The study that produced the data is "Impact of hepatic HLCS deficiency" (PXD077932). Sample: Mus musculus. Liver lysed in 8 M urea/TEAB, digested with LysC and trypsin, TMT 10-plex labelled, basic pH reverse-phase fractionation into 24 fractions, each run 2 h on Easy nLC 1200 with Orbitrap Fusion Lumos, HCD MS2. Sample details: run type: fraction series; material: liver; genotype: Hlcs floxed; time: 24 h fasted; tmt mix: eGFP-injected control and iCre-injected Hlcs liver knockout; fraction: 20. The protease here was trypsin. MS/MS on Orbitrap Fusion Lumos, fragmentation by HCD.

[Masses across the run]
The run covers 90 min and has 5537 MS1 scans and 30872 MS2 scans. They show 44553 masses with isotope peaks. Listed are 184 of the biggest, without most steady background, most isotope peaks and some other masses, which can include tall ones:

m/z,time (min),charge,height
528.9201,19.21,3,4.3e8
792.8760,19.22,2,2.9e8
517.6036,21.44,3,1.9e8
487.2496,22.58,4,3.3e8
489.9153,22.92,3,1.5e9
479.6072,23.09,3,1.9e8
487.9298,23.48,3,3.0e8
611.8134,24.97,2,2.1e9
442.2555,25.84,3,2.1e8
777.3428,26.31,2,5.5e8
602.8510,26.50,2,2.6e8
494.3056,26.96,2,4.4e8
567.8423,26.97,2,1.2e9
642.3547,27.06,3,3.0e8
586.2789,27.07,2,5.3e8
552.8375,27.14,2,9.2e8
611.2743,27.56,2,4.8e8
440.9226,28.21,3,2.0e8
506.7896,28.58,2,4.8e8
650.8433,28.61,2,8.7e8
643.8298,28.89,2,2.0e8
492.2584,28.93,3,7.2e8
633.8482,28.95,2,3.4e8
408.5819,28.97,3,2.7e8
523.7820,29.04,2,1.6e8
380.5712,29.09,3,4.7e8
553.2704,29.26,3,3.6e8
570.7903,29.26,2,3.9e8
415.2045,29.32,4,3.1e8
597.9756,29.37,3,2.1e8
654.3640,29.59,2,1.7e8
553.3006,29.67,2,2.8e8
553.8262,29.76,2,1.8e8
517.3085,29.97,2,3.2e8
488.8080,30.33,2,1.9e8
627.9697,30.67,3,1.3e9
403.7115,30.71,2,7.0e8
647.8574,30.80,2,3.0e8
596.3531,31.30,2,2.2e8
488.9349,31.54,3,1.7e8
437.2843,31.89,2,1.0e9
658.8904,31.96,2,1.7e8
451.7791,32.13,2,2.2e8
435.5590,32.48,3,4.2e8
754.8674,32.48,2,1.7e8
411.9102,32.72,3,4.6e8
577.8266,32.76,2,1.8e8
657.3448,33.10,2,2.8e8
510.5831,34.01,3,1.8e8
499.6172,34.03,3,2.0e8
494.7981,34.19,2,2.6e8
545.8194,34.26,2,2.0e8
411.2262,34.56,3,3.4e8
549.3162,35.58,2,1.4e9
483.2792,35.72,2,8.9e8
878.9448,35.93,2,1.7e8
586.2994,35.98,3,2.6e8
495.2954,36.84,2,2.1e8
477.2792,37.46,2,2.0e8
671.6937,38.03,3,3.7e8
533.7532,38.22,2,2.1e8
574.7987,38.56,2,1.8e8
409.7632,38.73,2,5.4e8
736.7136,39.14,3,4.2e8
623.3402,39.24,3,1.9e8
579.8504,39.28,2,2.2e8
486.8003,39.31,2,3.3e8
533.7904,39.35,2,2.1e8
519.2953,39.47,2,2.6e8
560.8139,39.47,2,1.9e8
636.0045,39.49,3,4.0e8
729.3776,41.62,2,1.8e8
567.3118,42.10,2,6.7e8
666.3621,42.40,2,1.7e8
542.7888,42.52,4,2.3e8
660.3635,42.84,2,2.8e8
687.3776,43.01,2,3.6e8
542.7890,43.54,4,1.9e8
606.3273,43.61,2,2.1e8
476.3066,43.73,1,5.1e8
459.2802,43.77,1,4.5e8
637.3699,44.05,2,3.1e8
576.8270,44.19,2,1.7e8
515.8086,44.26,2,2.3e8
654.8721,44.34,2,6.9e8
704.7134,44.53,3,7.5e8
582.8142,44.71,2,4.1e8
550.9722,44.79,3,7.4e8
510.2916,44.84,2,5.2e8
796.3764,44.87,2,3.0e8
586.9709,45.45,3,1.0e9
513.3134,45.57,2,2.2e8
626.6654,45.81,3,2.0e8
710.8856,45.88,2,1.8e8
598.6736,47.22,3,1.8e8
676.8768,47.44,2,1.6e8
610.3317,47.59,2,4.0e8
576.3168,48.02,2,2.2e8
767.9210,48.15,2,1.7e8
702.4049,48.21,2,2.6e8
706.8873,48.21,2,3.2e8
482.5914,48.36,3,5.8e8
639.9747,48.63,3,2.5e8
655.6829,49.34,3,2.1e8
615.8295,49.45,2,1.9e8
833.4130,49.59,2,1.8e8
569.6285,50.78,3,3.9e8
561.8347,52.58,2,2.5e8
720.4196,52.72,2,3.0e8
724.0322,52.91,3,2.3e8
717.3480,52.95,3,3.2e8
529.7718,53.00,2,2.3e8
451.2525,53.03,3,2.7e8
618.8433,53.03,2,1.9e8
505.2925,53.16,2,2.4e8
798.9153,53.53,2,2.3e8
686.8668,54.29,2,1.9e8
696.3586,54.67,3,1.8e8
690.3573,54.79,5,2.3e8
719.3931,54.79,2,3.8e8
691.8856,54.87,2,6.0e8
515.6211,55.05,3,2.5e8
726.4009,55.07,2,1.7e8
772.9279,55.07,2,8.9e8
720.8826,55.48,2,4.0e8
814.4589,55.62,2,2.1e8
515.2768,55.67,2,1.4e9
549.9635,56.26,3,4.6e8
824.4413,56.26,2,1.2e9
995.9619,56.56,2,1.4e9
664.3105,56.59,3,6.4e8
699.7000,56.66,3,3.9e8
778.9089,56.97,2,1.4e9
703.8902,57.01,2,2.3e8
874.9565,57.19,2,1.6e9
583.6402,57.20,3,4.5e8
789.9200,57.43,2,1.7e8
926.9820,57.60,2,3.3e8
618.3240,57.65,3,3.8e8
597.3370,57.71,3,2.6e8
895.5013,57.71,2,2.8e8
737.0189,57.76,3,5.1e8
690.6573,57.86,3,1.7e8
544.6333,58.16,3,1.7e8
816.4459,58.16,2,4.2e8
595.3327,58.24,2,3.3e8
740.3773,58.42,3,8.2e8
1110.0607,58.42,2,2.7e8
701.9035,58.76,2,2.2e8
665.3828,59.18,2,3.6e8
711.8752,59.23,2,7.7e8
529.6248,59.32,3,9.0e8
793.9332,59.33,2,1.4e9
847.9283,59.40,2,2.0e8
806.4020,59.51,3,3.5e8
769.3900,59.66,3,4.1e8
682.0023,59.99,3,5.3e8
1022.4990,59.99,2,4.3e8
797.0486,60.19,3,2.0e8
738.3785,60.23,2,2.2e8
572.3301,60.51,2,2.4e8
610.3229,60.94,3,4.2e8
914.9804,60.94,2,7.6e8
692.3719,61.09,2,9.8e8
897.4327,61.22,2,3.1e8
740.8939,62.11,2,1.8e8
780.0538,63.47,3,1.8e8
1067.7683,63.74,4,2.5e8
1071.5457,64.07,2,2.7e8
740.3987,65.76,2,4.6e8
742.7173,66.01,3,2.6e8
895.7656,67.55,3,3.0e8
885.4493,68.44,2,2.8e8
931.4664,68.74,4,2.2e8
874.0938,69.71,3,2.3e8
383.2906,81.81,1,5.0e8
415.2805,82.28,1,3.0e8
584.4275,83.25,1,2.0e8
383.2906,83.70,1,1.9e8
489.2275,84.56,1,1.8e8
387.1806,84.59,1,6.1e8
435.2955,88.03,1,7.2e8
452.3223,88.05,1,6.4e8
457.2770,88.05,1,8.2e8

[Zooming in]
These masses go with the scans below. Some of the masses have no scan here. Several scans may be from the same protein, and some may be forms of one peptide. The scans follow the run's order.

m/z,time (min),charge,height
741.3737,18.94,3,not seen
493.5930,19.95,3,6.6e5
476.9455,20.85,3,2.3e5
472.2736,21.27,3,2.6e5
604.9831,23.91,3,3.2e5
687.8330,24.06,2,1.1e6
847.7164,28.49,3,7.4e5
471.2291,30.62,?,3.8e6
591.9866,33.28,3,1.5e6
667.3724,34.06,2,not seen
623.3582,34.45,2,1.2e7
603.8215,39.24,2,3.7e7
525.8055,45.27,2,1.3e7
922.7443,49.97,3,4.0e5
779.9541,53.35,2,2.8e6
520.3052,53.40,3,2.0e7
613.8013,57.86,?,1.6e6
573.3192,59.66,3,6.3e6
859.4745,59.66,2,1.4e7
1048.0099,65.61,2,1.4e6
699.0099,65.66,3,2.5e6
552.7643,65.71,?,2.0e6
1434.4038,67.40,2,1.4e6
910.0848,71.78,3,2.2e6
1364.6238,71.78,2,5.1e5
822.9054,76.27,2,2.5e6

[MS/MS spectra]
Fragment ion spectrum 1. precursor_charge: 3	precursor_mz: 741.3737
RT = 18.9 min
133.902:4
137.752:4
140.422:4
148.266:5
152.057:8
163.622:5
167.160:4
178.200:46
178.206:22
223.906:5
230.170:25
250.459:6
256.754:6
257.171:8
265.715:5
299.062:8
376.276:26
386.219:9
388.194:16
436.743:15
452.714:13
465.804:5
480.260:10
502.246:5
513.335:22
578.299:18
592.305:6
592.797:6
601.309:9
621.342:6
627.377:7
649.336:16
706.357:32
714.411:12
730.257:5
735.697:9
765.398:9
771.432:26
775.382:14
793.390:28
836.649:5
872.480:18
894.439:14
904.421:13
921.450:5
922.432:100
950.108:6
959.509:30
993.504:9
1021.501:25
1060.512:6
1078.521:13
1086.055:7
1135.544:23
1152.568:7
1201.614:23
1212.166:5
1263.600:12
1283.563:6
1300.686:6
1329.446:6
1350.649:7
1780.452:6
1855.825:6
Candidates: {"(tmt)-SSSSAGSEVGGQSTGSNHK(tmt)": "firm, 99%"}
Fragment ions:
- b8, 922.43
- b6, 706.36
- y7, 959.51
- b7, 793.39
- y5, 771.43
- y1, 376.28
- b9, 1021.50
- cleaved tag, 230.17
- y10, 1201.61
- b11, 1135.54
- y2, 513.34
- y6, 872.48
- b4, 578.30
- b5, 649.34
- y6^2+, 436.74
- a8, 894.44
- b7-18, 775.38
- b8-18, 904.42
- b10, 1078.52
- b12, 1263.60
- y4, 714.41
- y7^2+, 480.26
- precursor-17^3+, 735.70
- y5^2+, 386.22
- a7, 765.40
- y10^2+, 601.31
- a9, 993.50
- y2^2+, 257.17
- y3, 627.38
- b10-18, 1060.51
- a5, 621.34
- y10-17^2+, 592.80
- y11, 1300.69
- y10-18^2+, 592.31

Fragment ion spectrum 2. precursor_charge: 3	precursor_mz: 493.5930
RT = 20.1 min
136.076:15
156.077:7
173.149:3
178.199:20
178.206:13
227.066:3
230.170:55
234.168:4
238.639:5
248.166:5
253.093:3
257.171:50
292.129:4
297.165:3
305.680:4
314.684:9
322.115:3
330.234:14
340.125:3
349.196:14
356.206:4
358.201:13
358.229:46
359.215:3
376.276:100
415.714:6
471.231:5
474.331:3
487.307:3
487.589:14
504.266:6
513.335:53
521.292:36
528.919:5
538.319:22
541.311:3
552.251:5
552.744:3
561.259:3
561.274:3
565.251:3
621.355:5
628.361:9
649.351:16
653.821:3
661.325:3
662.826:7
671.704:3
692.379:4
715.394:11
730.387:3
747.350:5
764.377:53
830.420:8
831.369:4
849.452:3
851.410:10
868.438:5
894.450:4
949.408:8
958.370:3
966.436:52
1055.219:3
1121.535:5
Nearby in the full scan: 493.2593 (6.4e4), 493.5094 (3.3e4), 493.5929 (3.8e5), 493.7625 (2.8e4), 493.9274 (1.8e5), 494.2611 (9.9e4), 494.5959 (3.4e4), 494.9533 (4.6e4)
Candidates: {"(tmt)-QYQDSDHK(tmt)": "firm, 99%"}
Fragment ions:
- y1, 376.28
- cleaved tag, 230.17
- y2, 513.34
- b4, 764.38
- b6, 966.44
- y2^2+, 257.17
- b1, 358.23
- b2, 521.29
- b3, 649.35
- Y immonium, 136.08
- precursor-18^3+, 487.59
- a1, 330.23
- y4-18^2+, 349.20
- y4^2+, 358.20
- y4, 715.39
- b5, 851.41
- y3^2+, 314.68
- y3, 628.36
- y5, 830.42
- b6-17, 949.41
- y5^2+, 415.71
- b2-17, 504.27
- a3, 621.36
- b7^2+, 552.25
- b4-17, 747.35
- y7, 1121.54
- y6-17^2+, 471.23
- y3-18^2+, 305.68
- internal YQ, 292.13
- internal DH, 253.09
- y7^2+, 561.27
- internal SDH, 340.13
- internal SDH-18, 322.12

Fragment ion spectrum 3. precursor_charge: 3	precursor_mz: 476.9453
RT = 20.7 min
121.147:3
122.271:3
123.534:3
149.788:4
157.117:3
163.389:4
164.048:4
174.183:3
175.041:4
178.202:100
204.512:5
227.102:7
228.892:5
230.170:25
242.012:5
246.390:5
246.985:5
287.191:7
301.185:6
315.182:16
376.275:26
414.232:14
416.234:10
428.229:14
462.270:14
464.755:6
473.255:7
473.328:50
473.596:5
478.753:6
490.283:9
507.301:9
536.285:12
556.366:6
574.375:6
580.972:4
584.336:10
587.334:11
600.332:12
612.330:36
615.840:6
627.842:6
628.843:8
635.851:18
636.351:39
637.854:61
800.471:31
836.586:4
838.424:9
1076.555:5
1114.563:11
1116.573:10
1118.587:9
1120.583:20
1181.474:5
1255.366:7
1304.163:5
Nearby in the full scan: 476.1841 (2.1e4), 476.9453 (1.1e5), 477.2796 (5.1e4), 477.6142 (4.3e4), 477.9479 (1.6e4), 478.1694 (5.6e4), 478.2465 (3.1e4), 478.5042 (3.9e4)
Candidates: {"(tmt)-GEGRPETPK(tmt)": "firm, 99%"}
Fragment ions:
- y2, 473.33
- b4-17, 612.33
- y5, 800.47
- y1, 376.28
- cleaved tag, 230.17
- b4^2+, 315.18
- b6^2+, 428.23
- b2, 416.23
- b6-17, 838.42
- y7^2+, 507.30
- b3, 473.26
- b1, 287.19
- b7^2+, 478.75
- y3-18, 556.37
- y3, 574.38

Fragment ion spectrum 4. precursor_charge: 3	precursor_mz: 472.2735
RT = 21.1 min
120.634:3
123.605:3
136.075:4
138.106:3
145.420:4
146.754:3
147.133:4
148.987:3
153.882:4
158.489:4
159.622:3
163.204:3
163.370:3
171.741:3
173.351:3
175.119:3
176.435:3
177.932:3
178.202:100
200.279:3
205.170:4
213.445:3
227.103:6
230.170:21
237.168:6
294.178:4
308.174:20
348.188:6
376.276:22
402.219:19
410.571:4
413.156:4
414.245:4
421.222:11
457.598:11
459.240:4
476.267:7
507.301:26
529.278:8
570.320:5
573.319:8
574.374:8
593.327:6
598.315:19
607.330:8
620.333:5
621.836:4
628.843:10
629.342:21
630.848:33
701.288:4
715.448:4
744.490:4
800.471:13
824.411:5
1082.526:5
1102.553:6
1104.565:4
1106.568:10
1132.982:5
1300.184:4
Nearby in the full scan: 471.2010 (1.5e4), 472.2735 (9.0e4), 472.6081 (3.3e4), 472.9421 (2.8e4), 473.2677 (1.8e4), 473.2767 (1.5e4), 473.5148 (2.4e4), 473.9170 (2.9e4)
Candidates: {"(tmt)-GDGRPETPK(tmt)": "firm, 99%"}
Fragment ions:
- y7^2+, 507.30
- y1, 376.28
- cleaved tag, 230.17
- b4^2+, 308.17
- b4-17, 598.32
- b2, 402.22
- y5, 800.47
- b6^2+, 421.22
- y3, 574.37
- b5-17^2+, 348.19
- y2^2+, 237.17
- b6-17, 824.41
- b3, 459.24

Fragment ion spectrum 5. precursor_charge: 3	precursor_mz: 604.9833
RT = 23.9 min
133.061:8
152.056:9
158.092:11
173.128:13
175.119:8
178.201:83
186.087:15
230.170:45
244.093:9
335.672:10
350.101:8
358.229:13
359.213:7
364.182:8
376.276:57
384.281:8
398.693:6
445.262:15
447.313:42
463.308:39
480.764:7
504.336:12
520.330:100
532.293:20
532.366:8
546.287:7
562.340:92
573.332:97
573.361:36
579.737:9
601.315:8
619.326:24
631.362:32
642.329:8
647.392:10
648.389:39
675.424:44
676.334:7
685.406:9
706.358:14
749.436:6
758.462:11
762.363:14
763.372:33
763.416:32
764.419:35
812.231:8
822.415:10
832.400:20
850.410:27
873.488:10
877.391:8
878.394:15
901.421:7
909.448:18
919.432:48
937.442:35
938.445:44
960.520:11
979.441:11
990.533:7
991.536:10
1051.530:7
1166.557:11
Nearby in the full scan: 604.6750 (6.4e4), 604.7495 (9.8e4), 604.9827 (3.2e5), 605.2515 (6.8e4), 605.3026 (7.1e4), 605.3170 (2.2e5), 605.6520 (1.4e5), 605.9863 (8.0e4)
Candidates: {"(tmt)-QSSSSGSSIDQGSK(tmt)": "firm, 99%"}
Fragment ions:
- y3, 520.33
- y1, 376.28
- b8-18, 919.43
- cleaved tag, 230.17
- y4, 648.39
- y2, 463.31
- b8, 937.44
- b6, 763.37
- y5, 763.42
- y4-17, 631.36
- b7, 850.41
- b4, 619.33
- b7-18, 832.40
- b3, 532.29
- a8, 909.45
- b2, 445.26
- b5, 706.36
- b1, 358.23
- a7, 822.42
- b4-18, 601.32
- y12-17^2+, 676.33

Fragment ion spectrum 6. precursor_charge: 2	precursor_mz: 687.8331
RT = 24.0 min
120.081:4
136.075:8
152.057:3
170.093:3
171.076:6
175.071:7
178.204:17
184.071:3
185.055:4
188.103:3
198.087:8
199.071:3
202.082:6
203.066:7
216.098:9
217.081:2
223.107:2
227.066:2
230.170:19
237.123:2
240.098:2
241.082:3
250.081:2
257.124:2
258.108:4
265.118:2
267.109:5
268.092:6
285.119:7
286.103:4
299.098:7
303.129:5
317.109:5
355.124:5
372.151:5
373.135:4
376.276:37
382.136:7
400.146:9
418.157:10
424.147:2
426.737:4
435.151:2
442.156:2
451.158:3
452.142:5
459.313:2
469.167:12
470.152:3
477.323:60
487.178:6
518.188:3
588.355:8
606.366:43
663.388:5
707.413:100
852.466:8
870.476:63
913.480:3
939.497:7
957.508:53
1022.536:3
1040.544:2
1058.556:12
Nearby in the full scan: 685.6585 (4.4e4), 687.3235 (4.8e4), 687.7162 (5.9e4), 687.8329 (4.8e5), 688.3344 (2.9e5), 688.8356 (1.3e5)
Candidates: {"DSNTSYTETK(tmt)": "firm, 99%"}
Fragment ions:
- y4, 707.41
- y5, 870.48
- y2, 477.32
- y6, 957.51
- y3, 606.37
- y1, 376.28
- cleaved tag, 230.17
- y7, 1058.56
- b4, 418.16
- internal NT, 216.10
- b4-18, 400.15
- y3-18, 588.36
- internal NT-18, 198.09
- Y immonium, 136.08
- y5-18, 852.47
- b2, 203.07
- a2, 175.07
- y6-18, 939.50
- internal SNT-18, 285.12
- b3-18, 299.10
- b5-18, 487.18
- internal SN, 202.08
- b3, 317.11
- internal SNT, 303.13
- b2-18, 185.06
- y5-18^2+, 426.74
- internal NT-28, 188.10
- internal SN-18, 184.07
- internal YT, 265.12
- y7-18, 1040.54
- y2-18, 459.31
- internal YT-28, 237.12

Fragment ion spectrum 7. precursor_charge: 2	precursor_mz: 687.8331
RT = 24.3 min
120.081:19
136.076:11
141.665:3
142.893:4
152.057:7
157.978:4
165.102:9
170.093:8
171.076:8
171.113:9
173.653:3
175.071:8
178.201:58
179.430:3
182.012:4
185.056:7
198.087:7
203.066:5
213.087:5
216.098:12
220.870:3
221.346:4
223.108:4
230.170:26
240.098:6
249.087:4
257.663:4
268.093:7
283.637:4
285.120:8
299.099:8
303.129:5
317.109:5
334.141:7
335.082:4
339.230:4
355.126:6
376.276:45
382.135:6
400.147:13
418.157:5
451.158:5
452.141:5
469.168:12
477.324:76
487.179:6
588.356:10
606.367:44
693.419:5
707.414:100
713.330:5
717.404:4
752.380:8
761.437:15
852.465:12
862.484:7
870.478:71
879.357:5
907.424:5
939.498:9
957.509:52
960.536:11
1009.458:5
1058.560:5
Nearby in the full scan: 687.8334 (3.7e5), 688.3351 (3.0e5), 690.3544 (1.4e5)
Same precursor as scan 6 and at about the same time. Shared peaks include scan 6's b4, y1, y2, y3, y4, y5, y6 and y7.
Candidates: {"DSNTSYTETK(tmt)": "firm, 99%"}
Fragment ions:
- y4, 707.41
- y2, 477.32
- y5, 870.48
- y6, 957.51
- y1, 376.28
- y3, 606.37
- cleaved tag, 230.17
- b4-18, 400.15
- internal NT, 216.10
- y5-18, 852.47
- Y immonium, 136.08
- y3-18, 588.36
- y6-18, 939.50
- internal SNT-18, 285.12
- a2, 175.07
- b3-18, 299.10
- b2-18, 185.06
- internal NT-18, 198.09
- b5-18, 487.18
- internal SNT, 303.13
- y7, 1058.56
- b4, 418.16
- b2, 203.07
- b3, 317.11

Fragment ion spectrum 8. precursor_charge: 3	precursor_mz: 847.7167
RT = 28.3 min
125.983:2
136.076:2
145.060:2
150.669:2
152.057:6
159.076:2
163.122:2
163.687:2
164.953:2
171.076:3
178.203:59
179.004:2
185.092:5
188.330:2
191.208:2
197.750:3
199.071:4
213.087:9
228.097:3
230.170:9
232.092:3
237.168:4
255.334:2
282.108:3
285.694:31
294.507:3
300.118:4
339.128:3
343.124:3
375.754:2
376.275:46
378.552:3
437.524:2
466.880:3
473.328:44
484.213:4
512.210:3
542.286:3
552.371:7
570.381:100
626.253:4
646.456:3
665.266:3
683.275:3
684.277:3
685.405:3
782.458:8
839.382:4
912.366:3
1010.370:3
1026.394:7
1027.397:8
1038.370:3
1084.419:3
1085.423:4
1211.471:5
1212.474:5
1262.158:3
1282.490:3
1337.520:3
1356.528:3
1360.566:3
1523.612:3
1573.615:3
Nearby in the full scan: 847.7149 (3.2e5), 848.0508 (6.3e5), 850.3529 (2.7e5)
Candidates: {"TGSEHNGPMDGQSGSETSPDPPK(tmt)": "firm, 99%"}
Fragment ions:
- y3, 570.38
- y1, 376.28
- y2, 473.33
- y3^2+, 285.69
- internal PD, 213.09
- cleaved tag, 230.17
- b10 iso1, 1027.40
- y5, 782.46
- b10, 1026.39
- y3-18, 552.37
- b12 iso1, 1212.47
- b12, 1211.47
- internal SP, 185.09
- b6, 626.25
- internal SPD, 300.12
- y2^2+, 237.17
- a5, 484.21
- b5, 512.21
- b7, 683.28
- y4, 685.41
- internal SPD-18, 282.11
- b3-18, 228.10
- b14-18, 1337.52
- internal SGS, 232.09
- b7-18, 665.27
- internal GS, 145.06
- b2, 159.08

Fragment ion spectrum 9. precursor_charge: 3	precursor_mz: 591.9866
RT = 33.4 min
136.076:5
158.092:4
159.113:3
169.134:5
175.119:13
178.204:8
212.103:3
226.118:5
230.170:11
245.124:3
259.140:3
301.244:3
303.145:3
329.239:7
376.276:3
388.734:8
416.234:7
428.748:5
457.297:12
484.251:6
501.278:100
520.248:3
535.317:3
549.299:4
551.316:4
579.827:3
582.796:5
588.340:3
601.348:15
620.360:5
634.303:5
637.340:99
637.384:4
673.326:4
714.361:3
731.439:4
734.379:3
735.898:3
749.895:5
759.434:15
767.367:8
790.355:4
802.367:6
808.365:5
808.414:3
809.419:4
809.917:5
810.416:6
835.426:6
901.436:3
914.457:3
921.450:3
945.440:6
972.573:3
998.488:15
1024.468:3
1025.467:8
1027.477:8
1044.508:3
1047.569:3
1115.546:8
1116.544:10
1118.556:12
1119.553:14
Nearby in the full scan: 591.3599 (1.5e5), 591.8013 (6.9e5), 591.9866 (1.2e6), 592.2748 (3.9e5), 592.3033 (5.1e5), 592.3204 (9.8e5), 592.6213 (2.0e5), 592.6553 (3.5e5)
Candidates: {"(tmt)-VQYRPVEGDPQTR": "firm, 99%"}
Fragment ions:
- y4, 501.28
- b9^2+, 637.34
- b4-17, 759.43
- y9, 998.49
- y1, 175.12
- b2, 457.30
- cleaved tag, 230.17
- b4^2+, 388.73
- b1, 329.24
- y7, 802.37
- y4-17, 484.25
- b3, 620.36
- Y immonium, 136.08
- b11^2+, 749.90
- internal PQ, 226.12
- b5-17^2+, 428.75
- y1-17, 158.09
- b7^2+, 551.32
- y6, 673.33
- b8^2+, 579.83
- y8, 901.44
- a1, 301.24
- b6, 972.57
- y2-17, 259.14
- y12-18^2+, 714.36

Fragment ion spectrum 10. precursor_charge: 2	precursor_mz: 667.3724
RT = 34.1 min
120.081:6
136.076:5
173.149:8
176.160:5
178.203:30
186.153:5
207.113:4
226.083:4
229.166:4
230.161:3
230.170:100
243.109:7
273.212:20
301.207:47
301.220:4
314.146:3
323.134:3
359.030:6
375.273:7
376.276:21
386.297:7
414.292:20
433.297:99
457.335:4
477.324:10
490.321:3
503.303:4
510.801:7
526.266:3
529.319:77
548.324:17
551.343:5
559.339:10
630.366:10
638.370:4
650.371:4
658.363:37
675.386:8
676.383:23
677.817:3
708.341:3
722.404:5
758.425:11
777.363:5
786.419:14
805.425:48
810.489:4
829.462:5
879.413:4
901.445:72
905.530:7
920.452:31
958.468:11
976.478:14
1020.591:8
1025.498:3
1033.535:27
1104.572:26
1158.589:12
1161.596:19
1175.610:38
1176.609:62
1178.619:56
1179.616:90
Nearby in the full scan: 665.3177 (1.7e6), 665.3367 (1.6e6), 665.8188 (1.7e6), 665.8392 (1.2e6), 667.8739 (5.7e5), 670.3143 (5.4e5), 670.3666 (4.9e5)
Candidates: {"(tmt)-ALDEQDGK(tmt)": "firm, 99%"}
Fragment ions:
- cleaved tag, 230.17
- y2, 433.30
- b3, 529.32
- b6, 901.45
- y5, 805.43
- b1, 301.21
- b4, 658.36
- y6, 920.45
- y7, 1033.54
- y4, 676.38
- y1, 376.28
- b2, 414.29
- a1, 273.21
- y3, 548.32
- b5, 786.42
- a5, 758.43
- b7, 958.47
- a4, 630.37
- a2, 386.30

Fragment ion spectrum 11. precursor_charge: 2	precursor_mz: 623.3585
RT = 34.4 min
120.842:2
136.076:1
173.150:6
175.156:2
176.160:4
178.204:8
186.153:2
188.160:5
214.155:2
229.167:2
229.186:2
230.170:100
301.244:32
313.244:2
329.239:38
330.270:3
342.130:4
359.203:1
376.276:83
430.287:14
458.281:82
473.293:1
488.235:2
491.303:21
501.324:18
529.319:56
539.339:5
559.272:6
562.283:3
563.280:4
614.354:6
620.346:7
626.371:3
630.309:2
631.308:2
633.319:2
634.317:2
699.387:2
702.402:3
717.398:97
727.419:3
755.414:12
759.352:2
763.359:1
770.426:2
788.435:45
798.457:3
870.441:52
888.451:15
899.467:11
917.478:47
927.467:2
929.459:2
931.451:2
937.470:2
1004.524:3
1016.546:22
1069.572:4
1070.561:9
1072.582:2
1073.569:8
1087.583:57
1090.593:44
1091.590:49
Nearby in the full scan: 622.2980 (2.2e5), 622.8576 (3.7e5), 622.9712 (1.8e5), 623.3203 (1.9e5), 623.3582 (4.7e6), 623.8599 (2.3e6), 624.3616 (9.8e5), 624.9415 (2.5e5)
Candidates: {"(tmt)-VEAPEDK(tmt)": "firm, 99%"}
Fragment ions:
- cleaved tag, 230.17
- y4, 717.40
- y1, 376.28
- b2, 458.28
- b3, 529.32
- b6, 870.44
- y6, 917.48
- y5, 788.44
- b1, 329.24
- a1, 301.24
- y2, 491.30
- a3, 501.32
- a2, 430.29
- b5, 755.41
- y6-18, 899.47
- y3, 620.35
- precursor-18^2+, 614.35
- internal PED, 342.13
- a5, 727.42
- b4, 626.37
- y4-18, 699.39
- y5-18, 770.43
- y4^2+, 359.20
- y2-18, 473.29

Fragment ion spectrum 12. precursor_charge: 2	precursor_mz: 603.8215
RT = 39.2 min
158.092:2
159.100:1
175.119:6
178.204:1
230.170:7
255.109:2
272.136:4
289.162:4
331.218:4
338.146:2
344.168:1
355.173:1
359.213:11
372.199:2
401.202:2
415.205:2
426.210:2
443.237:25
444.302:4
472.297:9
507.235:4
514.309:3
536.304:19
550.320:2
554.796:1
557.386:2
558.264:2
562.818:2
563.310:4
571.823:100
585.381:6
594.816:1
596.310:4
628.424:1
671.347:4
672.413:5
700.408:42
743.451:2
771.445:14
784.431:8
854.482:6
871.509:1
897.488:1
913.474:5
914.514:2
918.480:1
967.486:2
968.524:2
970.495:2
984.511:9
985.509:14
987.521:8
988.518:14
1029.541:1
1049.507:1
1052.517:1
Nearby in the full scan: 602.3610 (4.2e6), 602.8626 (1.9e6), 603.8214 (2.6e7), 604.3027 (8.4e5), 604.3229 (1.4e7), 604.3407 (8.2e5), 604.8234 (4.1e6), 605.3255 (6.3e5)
Candidates: {"(tmt)-EILDAM(ox)NR": "firm, 99%"}
Fragment ions:
- precursor-64^2+, 571.82
- b4, 700.41
- y4-64, 443.24
- b5, 771.45
- b1, 359.21
- b2, 472.30
- y7-64, 784.43
- cleaved tag, 230.17
- y1, 175.12
- b3, 585.38
- b6-64, 854.48
- a4, 672.41
- y4, 507.24
- y6-64, 671.35
- a2, 444.30
- a1, 331.22
- y2-17, 272.14
- y2, 289.16
- y5-64, 558.26
- y3-64, 372.20
- b7-64, 968.52
- y1-17, 158.09
- a5, 743.45
- a3, 557.39
- precursor-18^2+, 594.82
- b6, 918.48

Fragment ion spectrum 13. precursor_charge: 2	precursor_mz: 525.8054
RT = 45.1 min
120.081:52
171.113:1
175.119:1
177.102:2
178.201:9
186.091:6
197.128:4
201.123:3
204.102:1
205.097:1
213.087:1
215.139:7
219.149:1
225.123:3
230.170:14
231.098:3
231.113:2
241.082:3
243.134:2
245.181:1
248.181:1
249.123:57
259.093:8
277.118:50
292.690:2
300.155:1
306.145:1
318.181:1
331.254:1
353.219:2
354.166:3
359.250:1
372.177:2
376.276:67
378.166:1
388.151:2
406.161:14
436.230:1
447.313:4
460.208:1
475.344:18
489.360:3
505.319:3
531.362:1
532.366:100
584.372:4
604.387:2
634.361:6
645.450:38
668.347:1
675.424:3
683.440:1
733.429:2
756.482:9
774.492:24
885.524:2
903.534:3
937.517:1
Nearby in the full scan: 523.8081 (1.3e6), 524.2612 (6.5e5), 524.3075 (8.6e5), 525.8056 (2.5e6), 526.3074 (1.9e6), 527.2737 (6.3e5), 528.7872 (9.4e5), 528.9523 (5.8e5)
Candidates: {"FEELGVK(tmt)": "firm, 99%"}
Fragment ions:
- y3, 532.37
- y1, 376.28
- a2, 249.12
- F immonium, 120.08
- b2, 277.12
- y4, 645.45
- y5, 774.49
- y2, 475.34
- cleaved tag, 230.17
- b3, 406.16
- y5-18, 756.48
- internal EE, 259.09
- internal EL-28, 215.14
- internal EE-18, 241.08
- internal EE-28, 231.10
- internal EL-18, 225.12
- y6, 903.53
- internal EEL-18, 354.17
- y6-18, 885.52
- internal EEL, 372.18
- b3-18, 388.15
- internal EL, 243.13
- a3, 378.17
- internal ELG, 300.16
- internal LG, 171.11
- y1-17, 359.25

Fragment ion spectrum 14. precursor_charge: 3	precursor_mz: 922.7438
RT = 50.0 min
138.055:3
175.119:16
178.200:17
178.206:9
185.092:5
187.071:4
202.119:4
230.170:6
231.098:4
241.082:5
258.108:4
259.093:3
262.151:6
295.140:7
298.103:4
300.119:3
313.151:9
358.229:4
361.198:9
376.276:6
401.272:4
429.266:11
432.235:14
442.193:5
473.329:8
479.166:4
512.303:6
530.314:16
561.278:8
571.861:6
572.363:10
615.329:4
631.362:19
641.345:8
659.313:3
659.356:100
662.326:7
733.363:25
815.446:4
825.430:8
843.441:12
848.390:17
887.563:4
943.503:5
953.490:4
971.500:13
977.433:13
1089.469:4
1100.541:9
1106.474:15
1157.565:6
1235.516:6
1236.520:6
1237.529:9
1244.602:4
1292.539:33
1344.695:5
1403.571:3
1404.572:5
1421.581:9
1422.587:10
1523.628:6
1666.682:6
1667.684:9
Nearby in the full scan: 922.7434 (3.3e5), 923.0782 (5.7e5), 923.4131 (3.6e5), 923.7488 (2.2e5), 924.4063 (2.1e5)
Candidates: {"(tmt)-GAATEPSQEGSTEGEEEDATEAWR": "firm, 99%"}
Fragment ions:
- b5, 659.36
- y11, 1292.54
- y6, 733.36
- a5, 631.36
- y7, 848.39
- y1, 175.12
- b4, 530.31
- y9, 1106.47
- y3, 432.24
- y8, 977.43
- b8, 971.50
- b7, 843.44
- b3, 429.27
- y12 iso1, 1422.59
- y10 iso2, 1237.53
- y12, 1421.58
- b9, 1100.54
- y2, 361.20
- internal PSQ, 313.15
- y15 iso1, 1667.68
- b7-18, 825.43
- y4, 561.28
- b5-18, 641.35
- y5, 662.33
- internal PSQ-18, 295.14
- cleaved tag, 230.17
- y10 iso1, 1236.52
- b10, 1157.57
- b4-18, 512.30
- y15, 1666.68
- y10, 1235.52
- internal EE-18, 241.08
- internal EPSQ, 442.19
- internal PS, 185.09
- y12-18 iso1, 1404.57
- a8, 943.50
- internal QE, 258.11
- a3, 401.27
- internal EG, 187.07
- b2, 358.23
- a7, 815.45
- internal TE, 231.10
- b8-18, 953.49
- b11, 1244.60
- y12-18, 1403.57
- internal EE, 259.09

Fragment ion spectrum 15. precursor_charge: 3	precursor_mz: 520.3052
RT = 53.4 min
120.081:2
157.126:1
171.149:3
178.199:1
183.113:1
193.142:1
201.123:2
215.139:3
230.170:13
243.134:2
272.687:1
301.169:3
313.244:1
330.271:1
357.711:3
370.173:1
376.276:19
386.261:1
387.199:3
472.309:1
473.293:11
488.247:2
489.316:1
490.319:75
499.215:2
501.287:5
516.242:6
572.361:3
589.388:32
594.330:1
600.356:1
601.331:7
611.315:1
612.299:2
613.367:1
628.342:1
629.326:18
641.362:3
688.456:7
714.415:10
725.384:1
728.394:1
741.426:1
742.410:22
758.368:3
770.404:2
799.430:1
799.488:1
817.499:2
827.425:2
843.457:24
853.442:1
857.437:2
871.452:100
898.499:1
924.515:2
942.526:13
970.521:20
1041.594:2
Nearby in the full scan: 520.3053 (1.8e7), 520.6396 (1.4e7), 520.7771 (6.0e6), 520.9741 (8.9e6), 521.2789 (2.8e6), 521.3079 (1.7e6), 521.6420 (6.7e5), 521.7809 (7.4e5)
Candidates: {"TERELLEVVNK(tmt)": "firm, 99%"}
Fragment ions:
- b7, 871.45
- y2, 490.32
- y3, 589.39
- a7, 843.46
- b6, 742.41
- b8, 970.52
- y1, 376.28
- b5, 629.33
- a8, 942.53
- cleaved tag, 230.17
- y2-17, 473.29
- a6, 714.42
- y4, 688.46
- a5, 601.33
- b4, 516.24
- internal EL-28, 215.14
- b3, 387.20
- y3-17, 572.36
- b4-17, 499.22
- a4, 488.25
- b5-17, 612.30
- internal EL, 243.13
- y5, 817.50
- b7-18, 853.44
- y2-18, 472.31
- b3-17, 370.17
- b6-17, 725.38
- y5-18, 799.49
- b5-18, 611.32

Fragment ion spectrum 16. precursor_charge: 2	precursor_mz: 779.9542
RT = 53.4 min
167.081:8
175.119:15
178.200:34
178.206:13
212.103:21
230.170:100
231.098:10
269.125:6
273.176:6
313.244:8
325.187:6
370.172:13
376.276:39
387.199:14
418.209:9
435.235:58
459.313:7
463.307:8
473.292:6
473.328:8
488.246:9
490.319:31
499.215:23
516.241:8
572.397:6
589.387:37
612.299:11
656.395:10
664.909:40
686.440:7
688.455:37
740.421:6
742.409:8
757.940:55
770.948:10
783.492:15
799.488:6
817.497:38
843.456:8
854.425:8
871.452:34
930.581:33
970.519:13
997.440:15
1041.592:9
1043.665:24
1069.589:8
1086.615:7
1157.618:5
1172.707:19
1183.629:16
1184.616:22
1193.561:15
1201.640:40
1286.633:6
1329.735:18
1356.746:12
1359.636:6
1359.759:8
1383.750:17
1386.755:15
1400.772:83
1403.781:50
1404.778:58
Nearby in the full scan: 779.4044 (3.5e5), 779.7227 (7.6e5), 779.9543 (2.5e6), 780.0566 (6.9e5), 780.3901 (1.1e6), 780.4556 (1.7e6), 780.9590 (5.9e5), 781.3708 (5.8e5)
Same neutral mass as scan 15, in a different charge state and at about the same time. The peaks in common include scan 15's b6, b7, b8, y1, y2, y3, y4 and y5.
Candidates: {"TERELLEVVNK(tmt)": "firm, 99%"}
Fragment ions:
- cleaved tag, 230.17
- y9^2+, 664.91
- y1, 376.28
- y5, 817.50
- y3, 589.39
- y4, 688.46
- b7, 871.45
- y6, 930.58
- y2, 490.32
- y7, 1043.67
- b4-17, 499.22
- y8, 1172.71
- b10, 1183.63
- b3, 387.20
- b3-17, 370.17
- b8, 970.52
- b5-17, 612.30
- b2, 231.10
- y9-17^2+, 656.40
- precursor-18^2+, 770.95
- a9, 1041.59
- a4, 488.25
- a7, 843.46
- b9, 1069.59
- b4, 516.24
- b6, 742.41
- b7-17, 854.43
- y5-18, 799.49
- y2-17, 473.29

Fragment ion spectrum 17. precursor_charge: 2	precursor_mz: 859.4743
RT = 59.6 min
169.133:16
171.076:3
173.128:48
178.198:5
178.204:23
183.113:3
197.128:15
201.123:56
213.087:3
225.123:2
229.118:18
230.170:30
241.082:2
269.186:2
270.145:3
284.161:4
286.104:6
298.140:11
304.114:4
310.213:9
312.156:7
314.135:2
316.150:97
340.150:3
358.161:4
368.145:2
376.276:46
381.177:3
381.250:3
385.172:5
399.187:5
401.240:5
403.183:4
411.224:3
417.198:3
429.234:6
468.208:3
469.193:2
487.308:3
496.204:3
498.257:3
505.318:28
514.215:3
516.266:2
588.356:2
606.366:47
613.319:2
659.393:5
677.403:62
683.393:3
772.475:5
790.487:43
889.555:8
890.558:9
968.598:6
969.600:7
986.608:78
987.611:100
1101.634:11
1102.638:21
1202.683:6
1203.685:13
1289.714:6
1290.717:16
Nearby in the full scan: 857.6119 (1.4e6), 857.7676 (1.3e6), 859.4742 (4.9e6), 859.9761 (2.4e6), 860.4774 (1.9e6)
Candidates: {"SLDLSTDPVLATEK(tmt)": "firm, 99%"}
Fragment ions:
- b3, 316.15
- y7, 986.61
- y4, 677.40
- b2, 201.12
- a2, 173.13
- y3, 606.37
- y1, 376.28
- y5, 790.49
- cleaved tag, 230.17
- y2, 505.32
- internal LD, 229.12
- internal PV-28, 169.13
- internal PV, 197.13
- b3-18, 298.14
- y8, 1101.63
- y6 iso1, 890.56
- internal PVL, 310.21
- y6, 889.56
- internal DPV, 312.16
- y9, 1202.68
- b4, 429.23
- y10, 1289.71
- y7-18, 968.60
- internal STD-18, 286.10
- y4-18, 659.39
- a4, 401.24
- y5-18, 772.48
- internal STD, 304.11
- b2-18, 183.11
- b4-18, 411.22
- internal PVLA, 381.25
- internal DP, 213.09
- internal DLST, 417.20
- b5-18, 498.26
- y2-18, 487.31
- b5, 516.27
- y3-18, 588.36
- internal TDP, 314.14

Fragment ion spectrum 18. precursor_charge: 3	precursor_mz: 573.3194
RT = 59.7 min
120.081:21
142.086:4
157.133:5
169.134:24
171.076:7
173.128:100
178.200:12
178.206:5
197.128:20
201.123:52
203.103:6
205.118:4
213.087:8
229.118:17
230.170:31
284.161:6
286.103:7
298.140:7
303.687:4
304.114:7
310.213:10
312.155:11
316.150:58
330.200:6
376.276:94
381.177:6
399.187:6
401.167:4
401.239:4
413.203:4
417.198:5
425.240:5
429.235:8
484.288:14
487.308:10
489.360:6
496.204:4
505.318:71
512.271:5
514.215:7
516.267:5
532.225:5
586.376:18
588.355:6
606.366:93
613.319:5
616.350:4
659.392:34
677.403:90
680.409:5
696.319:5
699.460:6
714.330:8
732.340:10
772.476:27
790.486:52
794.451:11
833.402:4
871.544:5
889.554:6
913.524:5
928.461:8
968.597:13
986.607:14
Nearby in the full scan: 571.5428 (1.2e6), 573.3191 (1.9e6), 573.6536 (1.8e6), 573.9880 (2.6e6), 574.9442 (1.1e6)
Same neutral mass as scan 17, at another charge and at about the same time. Shared peaks include scan 17's b5, y1, y2, y3, y4, y5, y6 and y7.
Candidates: {"SLDLSTDPVLATEK(tmt)": "firm, 99%"}
Fragment ions:
- a2, 173.13
- y1, 376.28
- y3, 606.37
- y4, 677.40
- y2, 505.32
- b3, 316.15
- y5, 790.49
- b2, 201.12
- y4-18, 659.39
- cleaved tag, 230.17
- y5-18, 772.48
- internal PV-28, 169.13
- internal PV, 197.13
- internal LD, 229.12
- y7, 986.61
- y7-18, 968.60
- internal DPV, 312.16
- b7, 732.34
- internal PVL, 310.21
- y2-18, 487.31
- internal DP, 213.09
- b9, 928.46
- b7-18, 714.33
- b4, 429.24
- b3-18, 298.14
- internal STD, 304.11
- internal STD-18, 286.10
- y4-18^2+, 330.20
- y6, 889.55
- y3-18, 588.36
- y6-18, 871.54
- b5, 516.27
- internal DPVL, 425.24
- internal DLST, 417.20
- y3^2+, 303.69
- a4, 401.24
- internal TDPV, 413.20
- internal STDP, 401.17

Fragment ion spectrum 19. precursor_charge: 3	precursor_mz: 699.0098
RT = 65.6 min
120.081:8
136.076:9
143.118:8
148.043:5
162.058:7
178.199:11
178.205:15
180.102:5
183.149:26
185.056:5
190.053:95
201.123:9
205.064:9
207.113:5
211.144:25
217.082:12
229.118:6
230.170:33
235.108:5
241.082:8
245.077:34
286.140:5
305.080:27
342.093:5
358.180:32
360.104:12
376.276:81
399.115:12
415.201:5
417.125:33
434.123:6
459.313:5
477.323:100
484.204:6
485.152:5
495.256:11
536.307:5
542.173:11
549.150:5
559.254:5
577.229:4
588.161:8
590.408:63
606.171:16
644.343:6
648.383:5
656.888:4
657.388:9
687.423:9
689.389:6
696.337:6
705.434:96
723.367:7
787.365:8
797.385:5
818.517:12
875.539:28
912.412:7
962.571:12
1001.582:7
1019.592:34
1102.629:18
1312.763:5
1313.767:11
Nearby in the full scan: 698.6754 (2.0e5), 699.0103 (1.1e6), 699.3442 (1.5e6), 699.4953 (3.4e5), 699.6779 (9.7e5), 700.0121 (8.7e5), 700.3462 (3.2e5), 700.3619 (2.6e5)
Candidates: {"(ac)-M(ox)DEDGLPLM(ox)GSGIDLTK(tmt)": "firm, 99%"}
Fragment ions:
- y2, 477.32
- y4, 705.43
- b1, 190.05
- y1, 376.28
- y3, 590.41
- y8, 1019.59
- internal DE, 245.08
- cleaved tag, 230.17
- internal DEDG, 417.13
- internal PLM(ox), 358.18
- y6, 875.54
- b2, 305.08
- internal LP-28, 183.15
- internal LP, 211.14
- y9-64, 1102.63
- b5, 606.17
- y7, 962.57
- internal DED, 360.10
- internal DE-28, 217.08
- y5, 818.52
- b5-64, 542.17
- internal M(ox)G, 205.06
- y4-18, 687.42
- internal ID-28, 201.12
- b2-64, 241.08
- b5-18, 588.16
- a1, 162.06
- y8-18, 1001.58
- b3, 434.12
- internal ID, 229.12
- y11-64, 1312.76
- b4, 549.15
- internal PLM(ox)GSG, 559.25
- y2-18, 459.31
- b4-64, 485.15
- internal DED-18, 342.09
- internal PLM(ox)G, 415.20
- internal DGL, 286.14

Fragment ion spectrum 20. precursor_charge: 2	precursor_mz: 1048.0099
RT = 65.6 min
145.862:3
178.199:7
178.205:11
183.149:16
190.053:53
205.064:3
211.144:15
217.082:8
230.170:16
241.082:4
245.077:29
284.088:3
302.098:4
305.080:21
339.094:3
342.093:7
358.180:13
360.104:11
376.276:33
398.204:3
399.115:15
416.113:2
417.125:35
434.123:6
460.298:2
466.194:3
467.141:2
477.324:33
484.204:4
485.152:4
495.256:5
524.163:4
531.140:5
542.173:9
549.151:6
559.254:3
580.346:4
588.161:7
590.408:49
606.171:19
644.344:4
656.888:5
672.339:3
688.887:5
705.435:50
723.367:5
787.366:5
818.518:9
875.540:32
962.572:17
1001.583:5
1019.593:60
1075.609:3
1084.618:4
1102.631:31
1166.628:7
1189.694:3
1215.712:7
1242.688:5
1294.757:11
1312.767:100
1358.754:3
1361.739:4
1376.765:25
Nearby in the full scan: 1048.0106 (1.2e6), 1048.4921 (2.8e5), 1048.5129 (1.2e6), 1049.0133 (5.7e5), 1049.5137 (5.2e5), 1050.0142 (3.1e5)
The same neutral mass as scan 19, in a different charge state and at about the same time. Recurring here: scan 19's y1, y2, y3, y4, y5, y6, y7 and y8.
Candidates: {"(ac)-M(ox)DEDGLPLM(ox)GSGIDLTK(tmt)": "firm, 99%"}
Fragment ions:
- y11-64, 1312.77
- y8, 1019.59
- b1, 190.05
- y4, 705.44
- y3, 590.41
- internal DEDG, 417.13
- y1, 376.28
- y2, 477.32
- y6, 875.54
- y9-64, 1102.63
- internal DE, 245.08
- y11, 1376.77
- b2, 305.08
- b5, 606.17
- y7, 962.57
- cleaved tag, 230.17
- internal LP-28, 183.15
- internal LP, 211.14
- internal PLM(ox), 358.18
- internal DED, 360.10
- y5, 818.52
- b5-64, 542.17
- internal DE-28, 217.08
- y10-64, 1215.71
- b5-18, 588.16
- y9, 1166.63
- internal DED-18, 342.09
- b4, 549.15
- b3, 434.12
- y11-64^2+, 656.89
- y11^2+, 688.89
- b4-18, 531.14
- y8-18, 1001.58
- b2-64, 241.08
- internal EDG, 302.10
- b4-64, 485.15
- internal M(ox)G, 205.06
- y11-18, 1358.75
- internal PLM(ox)GSG, 559.25
- internal EDG-18, 284.09
- b3-18, 416.11
- y2-17, 460.30

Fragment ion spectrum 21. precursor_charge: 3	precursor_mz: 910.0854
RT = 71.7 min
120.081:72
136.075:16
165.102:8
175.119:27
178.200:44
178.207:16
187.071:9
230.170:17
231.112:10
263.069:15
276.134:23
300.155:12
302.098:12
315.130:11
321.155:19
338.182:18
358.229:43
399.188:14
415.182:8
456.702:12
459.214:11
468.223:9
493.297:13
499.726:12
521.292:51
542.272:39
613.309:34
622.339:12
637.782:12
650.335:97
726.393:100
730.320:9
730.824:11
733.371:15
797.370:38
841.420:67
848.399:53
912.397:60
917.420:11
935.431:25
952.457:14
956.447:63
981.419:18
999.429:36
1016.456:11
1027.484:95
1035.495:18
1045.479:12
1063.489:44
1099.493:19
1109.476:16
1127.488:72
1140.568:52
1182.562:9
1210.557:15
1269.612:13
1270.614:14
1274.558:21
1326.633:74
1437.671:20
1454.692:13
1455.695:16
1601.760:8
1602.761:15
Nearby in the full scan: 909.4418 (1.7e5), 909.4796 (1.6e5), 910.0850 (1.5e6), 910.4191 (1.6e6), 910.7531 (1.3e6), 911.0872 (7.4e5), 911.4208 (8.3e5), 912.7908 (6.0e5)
Candidates: {"(tmt)-QYEM(ox)DSQFQGELADDLAGFYR": "firm, 99%"}
Fragment ions:
- y6, 726.39
- b3, 650.34
- y9, 1027.48
- y12, 1326.63
- F immonium, 120.08
- b7, 1127.49
- y7, 841.42
- y8, 956.45
- b5, 912.40
- b5-64, 848.40
- y10, 1140.57
- b2, 521.29
- b7-64, 1063.49
- b1, 358.23
- y4, 542.27
- b4, 797.37
- b6, 999.43
- y5, 613.31
- y1, 175.12
- b6-64, 935.43
- internal QF, 276.13
- b8, 1274.56
- y13-17, 1437.67
- y2-17, 321.16
- a7, 1099.49
- b6-18, 981.42
- y2, 338.18
- cleaved tag, 230.17
- Y immonium, 136.08
- y13 iso1, 1455.70
- b7-18, 1109.48
- y14 iso1, 1602.76
- b4-64, 733.37
- internal M(ox)D, 263.07
- b8-64, 1210.56
- y11 iso1, 1270.61
- y13, 1454.69
- a2, 493.30
- y11, 1269.61
- internal GEL, 300.16
- a3, 622.34
- internal ADD, 302.10
- internal QGE, 315.13
- y3-17, 468.22
- internal GE, 187.07
- internal LADD, 415.18
- y14, 1601.76

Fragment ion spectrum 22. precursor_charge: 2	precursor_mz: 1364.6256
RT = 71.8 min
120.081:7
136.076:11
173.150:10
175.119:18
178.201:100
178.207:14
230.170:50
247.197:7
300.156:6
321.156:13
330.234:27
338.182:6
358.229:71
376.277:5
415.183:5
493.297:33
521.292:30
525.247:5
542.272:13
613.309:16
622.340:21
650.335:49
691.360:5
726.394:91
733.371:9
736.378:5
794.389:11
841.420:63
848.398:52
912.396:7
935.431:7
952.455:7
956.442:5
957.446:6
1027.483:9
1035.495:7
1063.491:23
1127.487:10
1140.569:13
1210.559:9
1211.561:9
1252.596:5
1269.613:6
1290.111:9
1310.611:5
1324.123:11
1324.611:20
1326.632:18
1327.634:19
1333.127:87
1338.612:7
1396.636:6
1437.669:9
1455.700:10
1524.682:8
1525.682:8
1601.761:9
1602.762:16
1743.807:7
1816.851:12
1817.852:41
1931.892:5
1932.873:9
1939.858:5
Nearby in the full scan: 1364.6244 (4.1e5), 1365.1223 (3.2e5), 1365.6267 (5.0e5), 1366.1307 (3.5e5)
The same neutral mass as scan 21, at another charge and at about the same time. Recurring here: scan 21's y6, y7, y8, y9, y10, y11, y12 and y14.
Candidates: {"(tmt)-QYEM(ox)DSQFQGELADDLAGFYR": "firm, 99%"}
Fragment ions:
- y6, 726.39
- b1, 358.23
- y7, 841.42
- b5-64, 848.40
- cleaved tag, 230.17
- b3, 650.34
- a2, 493.30
- b2, 521.29
- a1, 330.23
- b7-64, 1063.49
- a3, 622.34
- y12 iso1, 1327.63
- y12, 1326.63
- y1, 175.12
- y14 iso1, 1602.76
- y5, 613.31
- y4, 542.27
- y10, 1140.57
- y2-17, 321.16
- y16, 1816.85
- Y immonium, 136.08
- b7, 1127.49
- y13-17, 1437.67
- b4-64, 733.37
- b8-64 iso1, 1211.56
- b8-64, 1210.56
- y9, 1027.48
- y14, 1601.76
- b11-64 iso1, 1525.68
- b11-64, 1524.68
- b5, 912.40
- b6-64, 935.43
- b9-64, 1338.61
- F immonium, 120.08
- y2, 338.18
- y17-18^2+, 957.45
- internal GEL, 300.16
- y11, 1269.61
- y11-17, 1252.60
- internal LADD, 415.18
- y17, 1931.89
- y8, 956.44
- y4-17, 525.25

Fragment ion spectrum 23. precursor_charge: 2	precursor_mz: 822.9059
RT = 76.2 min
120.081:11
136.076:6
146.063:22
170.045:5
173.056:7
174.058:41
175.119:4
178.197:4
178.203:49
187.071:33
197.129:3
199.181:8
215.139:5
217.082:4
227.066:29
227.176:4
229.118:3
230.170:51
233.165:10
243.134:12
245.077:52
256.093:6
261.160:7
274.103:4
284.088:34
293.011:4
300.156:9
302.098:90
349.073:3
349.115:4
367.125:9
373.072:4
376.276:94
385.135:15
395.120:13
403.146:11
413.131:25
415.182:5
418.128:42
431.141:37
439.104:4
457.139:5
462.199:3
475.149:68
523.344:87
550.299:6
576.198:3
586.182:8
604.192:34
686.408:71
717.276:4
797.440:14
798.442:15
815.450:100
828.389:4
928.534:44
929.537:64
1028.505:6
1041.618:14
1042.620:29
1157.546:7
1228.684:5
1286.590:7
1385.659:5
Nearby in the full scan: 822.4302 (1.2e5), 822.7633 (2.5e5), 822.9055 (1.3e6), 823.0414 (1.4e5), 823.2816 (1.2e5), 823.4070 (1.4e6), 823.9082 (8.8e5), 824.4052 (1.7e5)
Candidates: {"(ac)-MEDGELIEYFK(tmt)": "firm, 99%"}
Fragment ions:
- y4, 815.45
- y1, 376.28
- internal EDG, 302.10
- y2, 523.34
- y3, 686.41
- b4, 475.15
- internal ED, 245.08
- cleaved tag, 230.17
- y5, 928.53
- b3, 418.13
- b1, 174.06
- internal EDGE, 431.14
- internal EDG-18, 284.09
- b5, 604.19
- internal GE, 187.07
- internal ED-18, 227.07
- a1, 146.06
- y6, 1041.62
- y4-18, 797.44
- internal EL, 243.13
- F immonium, 120.08
- internal GEL, 300.16
- internal LI-28, 199.18
- b5-18, 586.18
- internal DG, 173.06
- Y immonium, 136.08
- internal DGEL, 415.18
- b4-18, 457.14
- internal EL-28, 215.14
- internal ED-28, 217.08
- b6, 717.28
- internal LI, 227.18
- a5, 576.20

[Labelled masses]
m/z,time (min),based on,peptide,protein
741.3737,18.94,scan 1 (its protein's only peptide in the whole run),(tmt)-SSSSAGSEVGGQSTGSNHK(tmt),Tnrc6b (rests on one peptide)
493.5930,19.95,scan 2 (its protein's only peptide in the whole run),(tmt)-QYQDSDHK(tmt),Nat8b-ps (or a close relative) (rests on one peptide)
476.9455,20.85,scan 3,(tmt)-GEGRPETPK(tmt),Nipbl
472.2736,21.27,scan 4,(tmt)-GDGRPETPK(tmt),Nipbl
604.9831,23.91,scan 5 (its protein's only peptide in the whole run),(tmt)-QSSSSGSSIDQGSK(tmt),Spart (rests on one peptide)
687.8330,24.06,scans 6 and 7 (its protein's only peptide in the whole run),DSNTSYTETK(tmt),Acin1 (rests on one peptide)
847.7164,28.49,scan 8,TGSEHNGPMDGQSGSETSPDPPK(tmt),Hspa4l
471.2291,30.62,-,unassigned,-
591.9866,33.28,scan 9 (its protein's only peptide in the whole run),(tmt)-VQYRPVEGDPQTR,Sigirr (rests on one peptide)
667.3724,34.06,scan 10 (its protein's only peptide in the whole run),(tmt)-ALDEQDGK(tmt),Gtpbp10 (rests on one peptide)
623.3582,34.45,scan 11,(tmt)-VEAPEDK(tmt),Hspa4l
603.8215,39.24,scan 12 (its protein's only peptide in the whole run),(tmt)-EILDAM(ox)NR,Gk (or a close relative) (rests on one peptide)
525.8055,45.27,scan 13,FEELGVK(tmt),Glo1
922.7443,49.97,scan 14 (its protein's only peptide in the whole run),(tmt)-GAATEPSQEGSTEGEEEDATEAWR,Mon1a (rests on one peptide)
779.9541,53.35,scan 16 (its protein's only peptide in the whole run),TERELLEVVNK(tmt),Mat1a (rests on one peptide)
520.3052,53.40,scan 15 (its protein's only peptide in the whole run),TERELLEVVNK(tmt),Mat1a (rests on one peptide)
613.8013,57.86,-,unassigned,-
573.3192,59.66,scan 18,SLDLSTDPVLATEK(tmt),Agt
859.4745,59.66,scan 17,SLDLSTDPVLATEK(tmt),Agt
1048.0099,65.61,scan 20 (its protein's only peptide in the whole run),(ac)-M(ox)DEDGLPLM(ox)GSGIDLTK(tmt),Washc3 (rests on one peptide)
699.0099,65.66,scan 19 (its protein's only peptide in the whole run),(ac)-M(ox)DEDGLPLM(ox)GSGIDLTK(tmt),Washc3 (rests on one peptide)
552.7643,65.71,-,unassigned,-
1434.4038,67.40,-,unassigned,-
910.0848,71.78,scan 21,(tmt)-QYEM(ox)DSQFQGELADDLAGFYR,Anpep
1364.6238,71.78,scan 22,(tmt)-QYEM(ox)DSQFQGELADDLAGFYR,Anpep
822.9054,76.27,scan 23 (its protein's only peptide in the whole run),(ac)-MEDGELIEYFK(tmt),Eif2b1 (rests on one peptide)

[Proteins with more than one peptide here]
- Scans 3 and 4: 2 peptides of Nipped-B-like protein (Nipbl, Q6KCD5). These scans cover residues 729-737 and 751-759 of its 2798 residues.
- Scans 8 and 11: 2 peptides of Heat shock 70 kDa protein 4L (Hspa4l, P48722). These scans cover residues 793-799 and 802-824 of its 838 residues.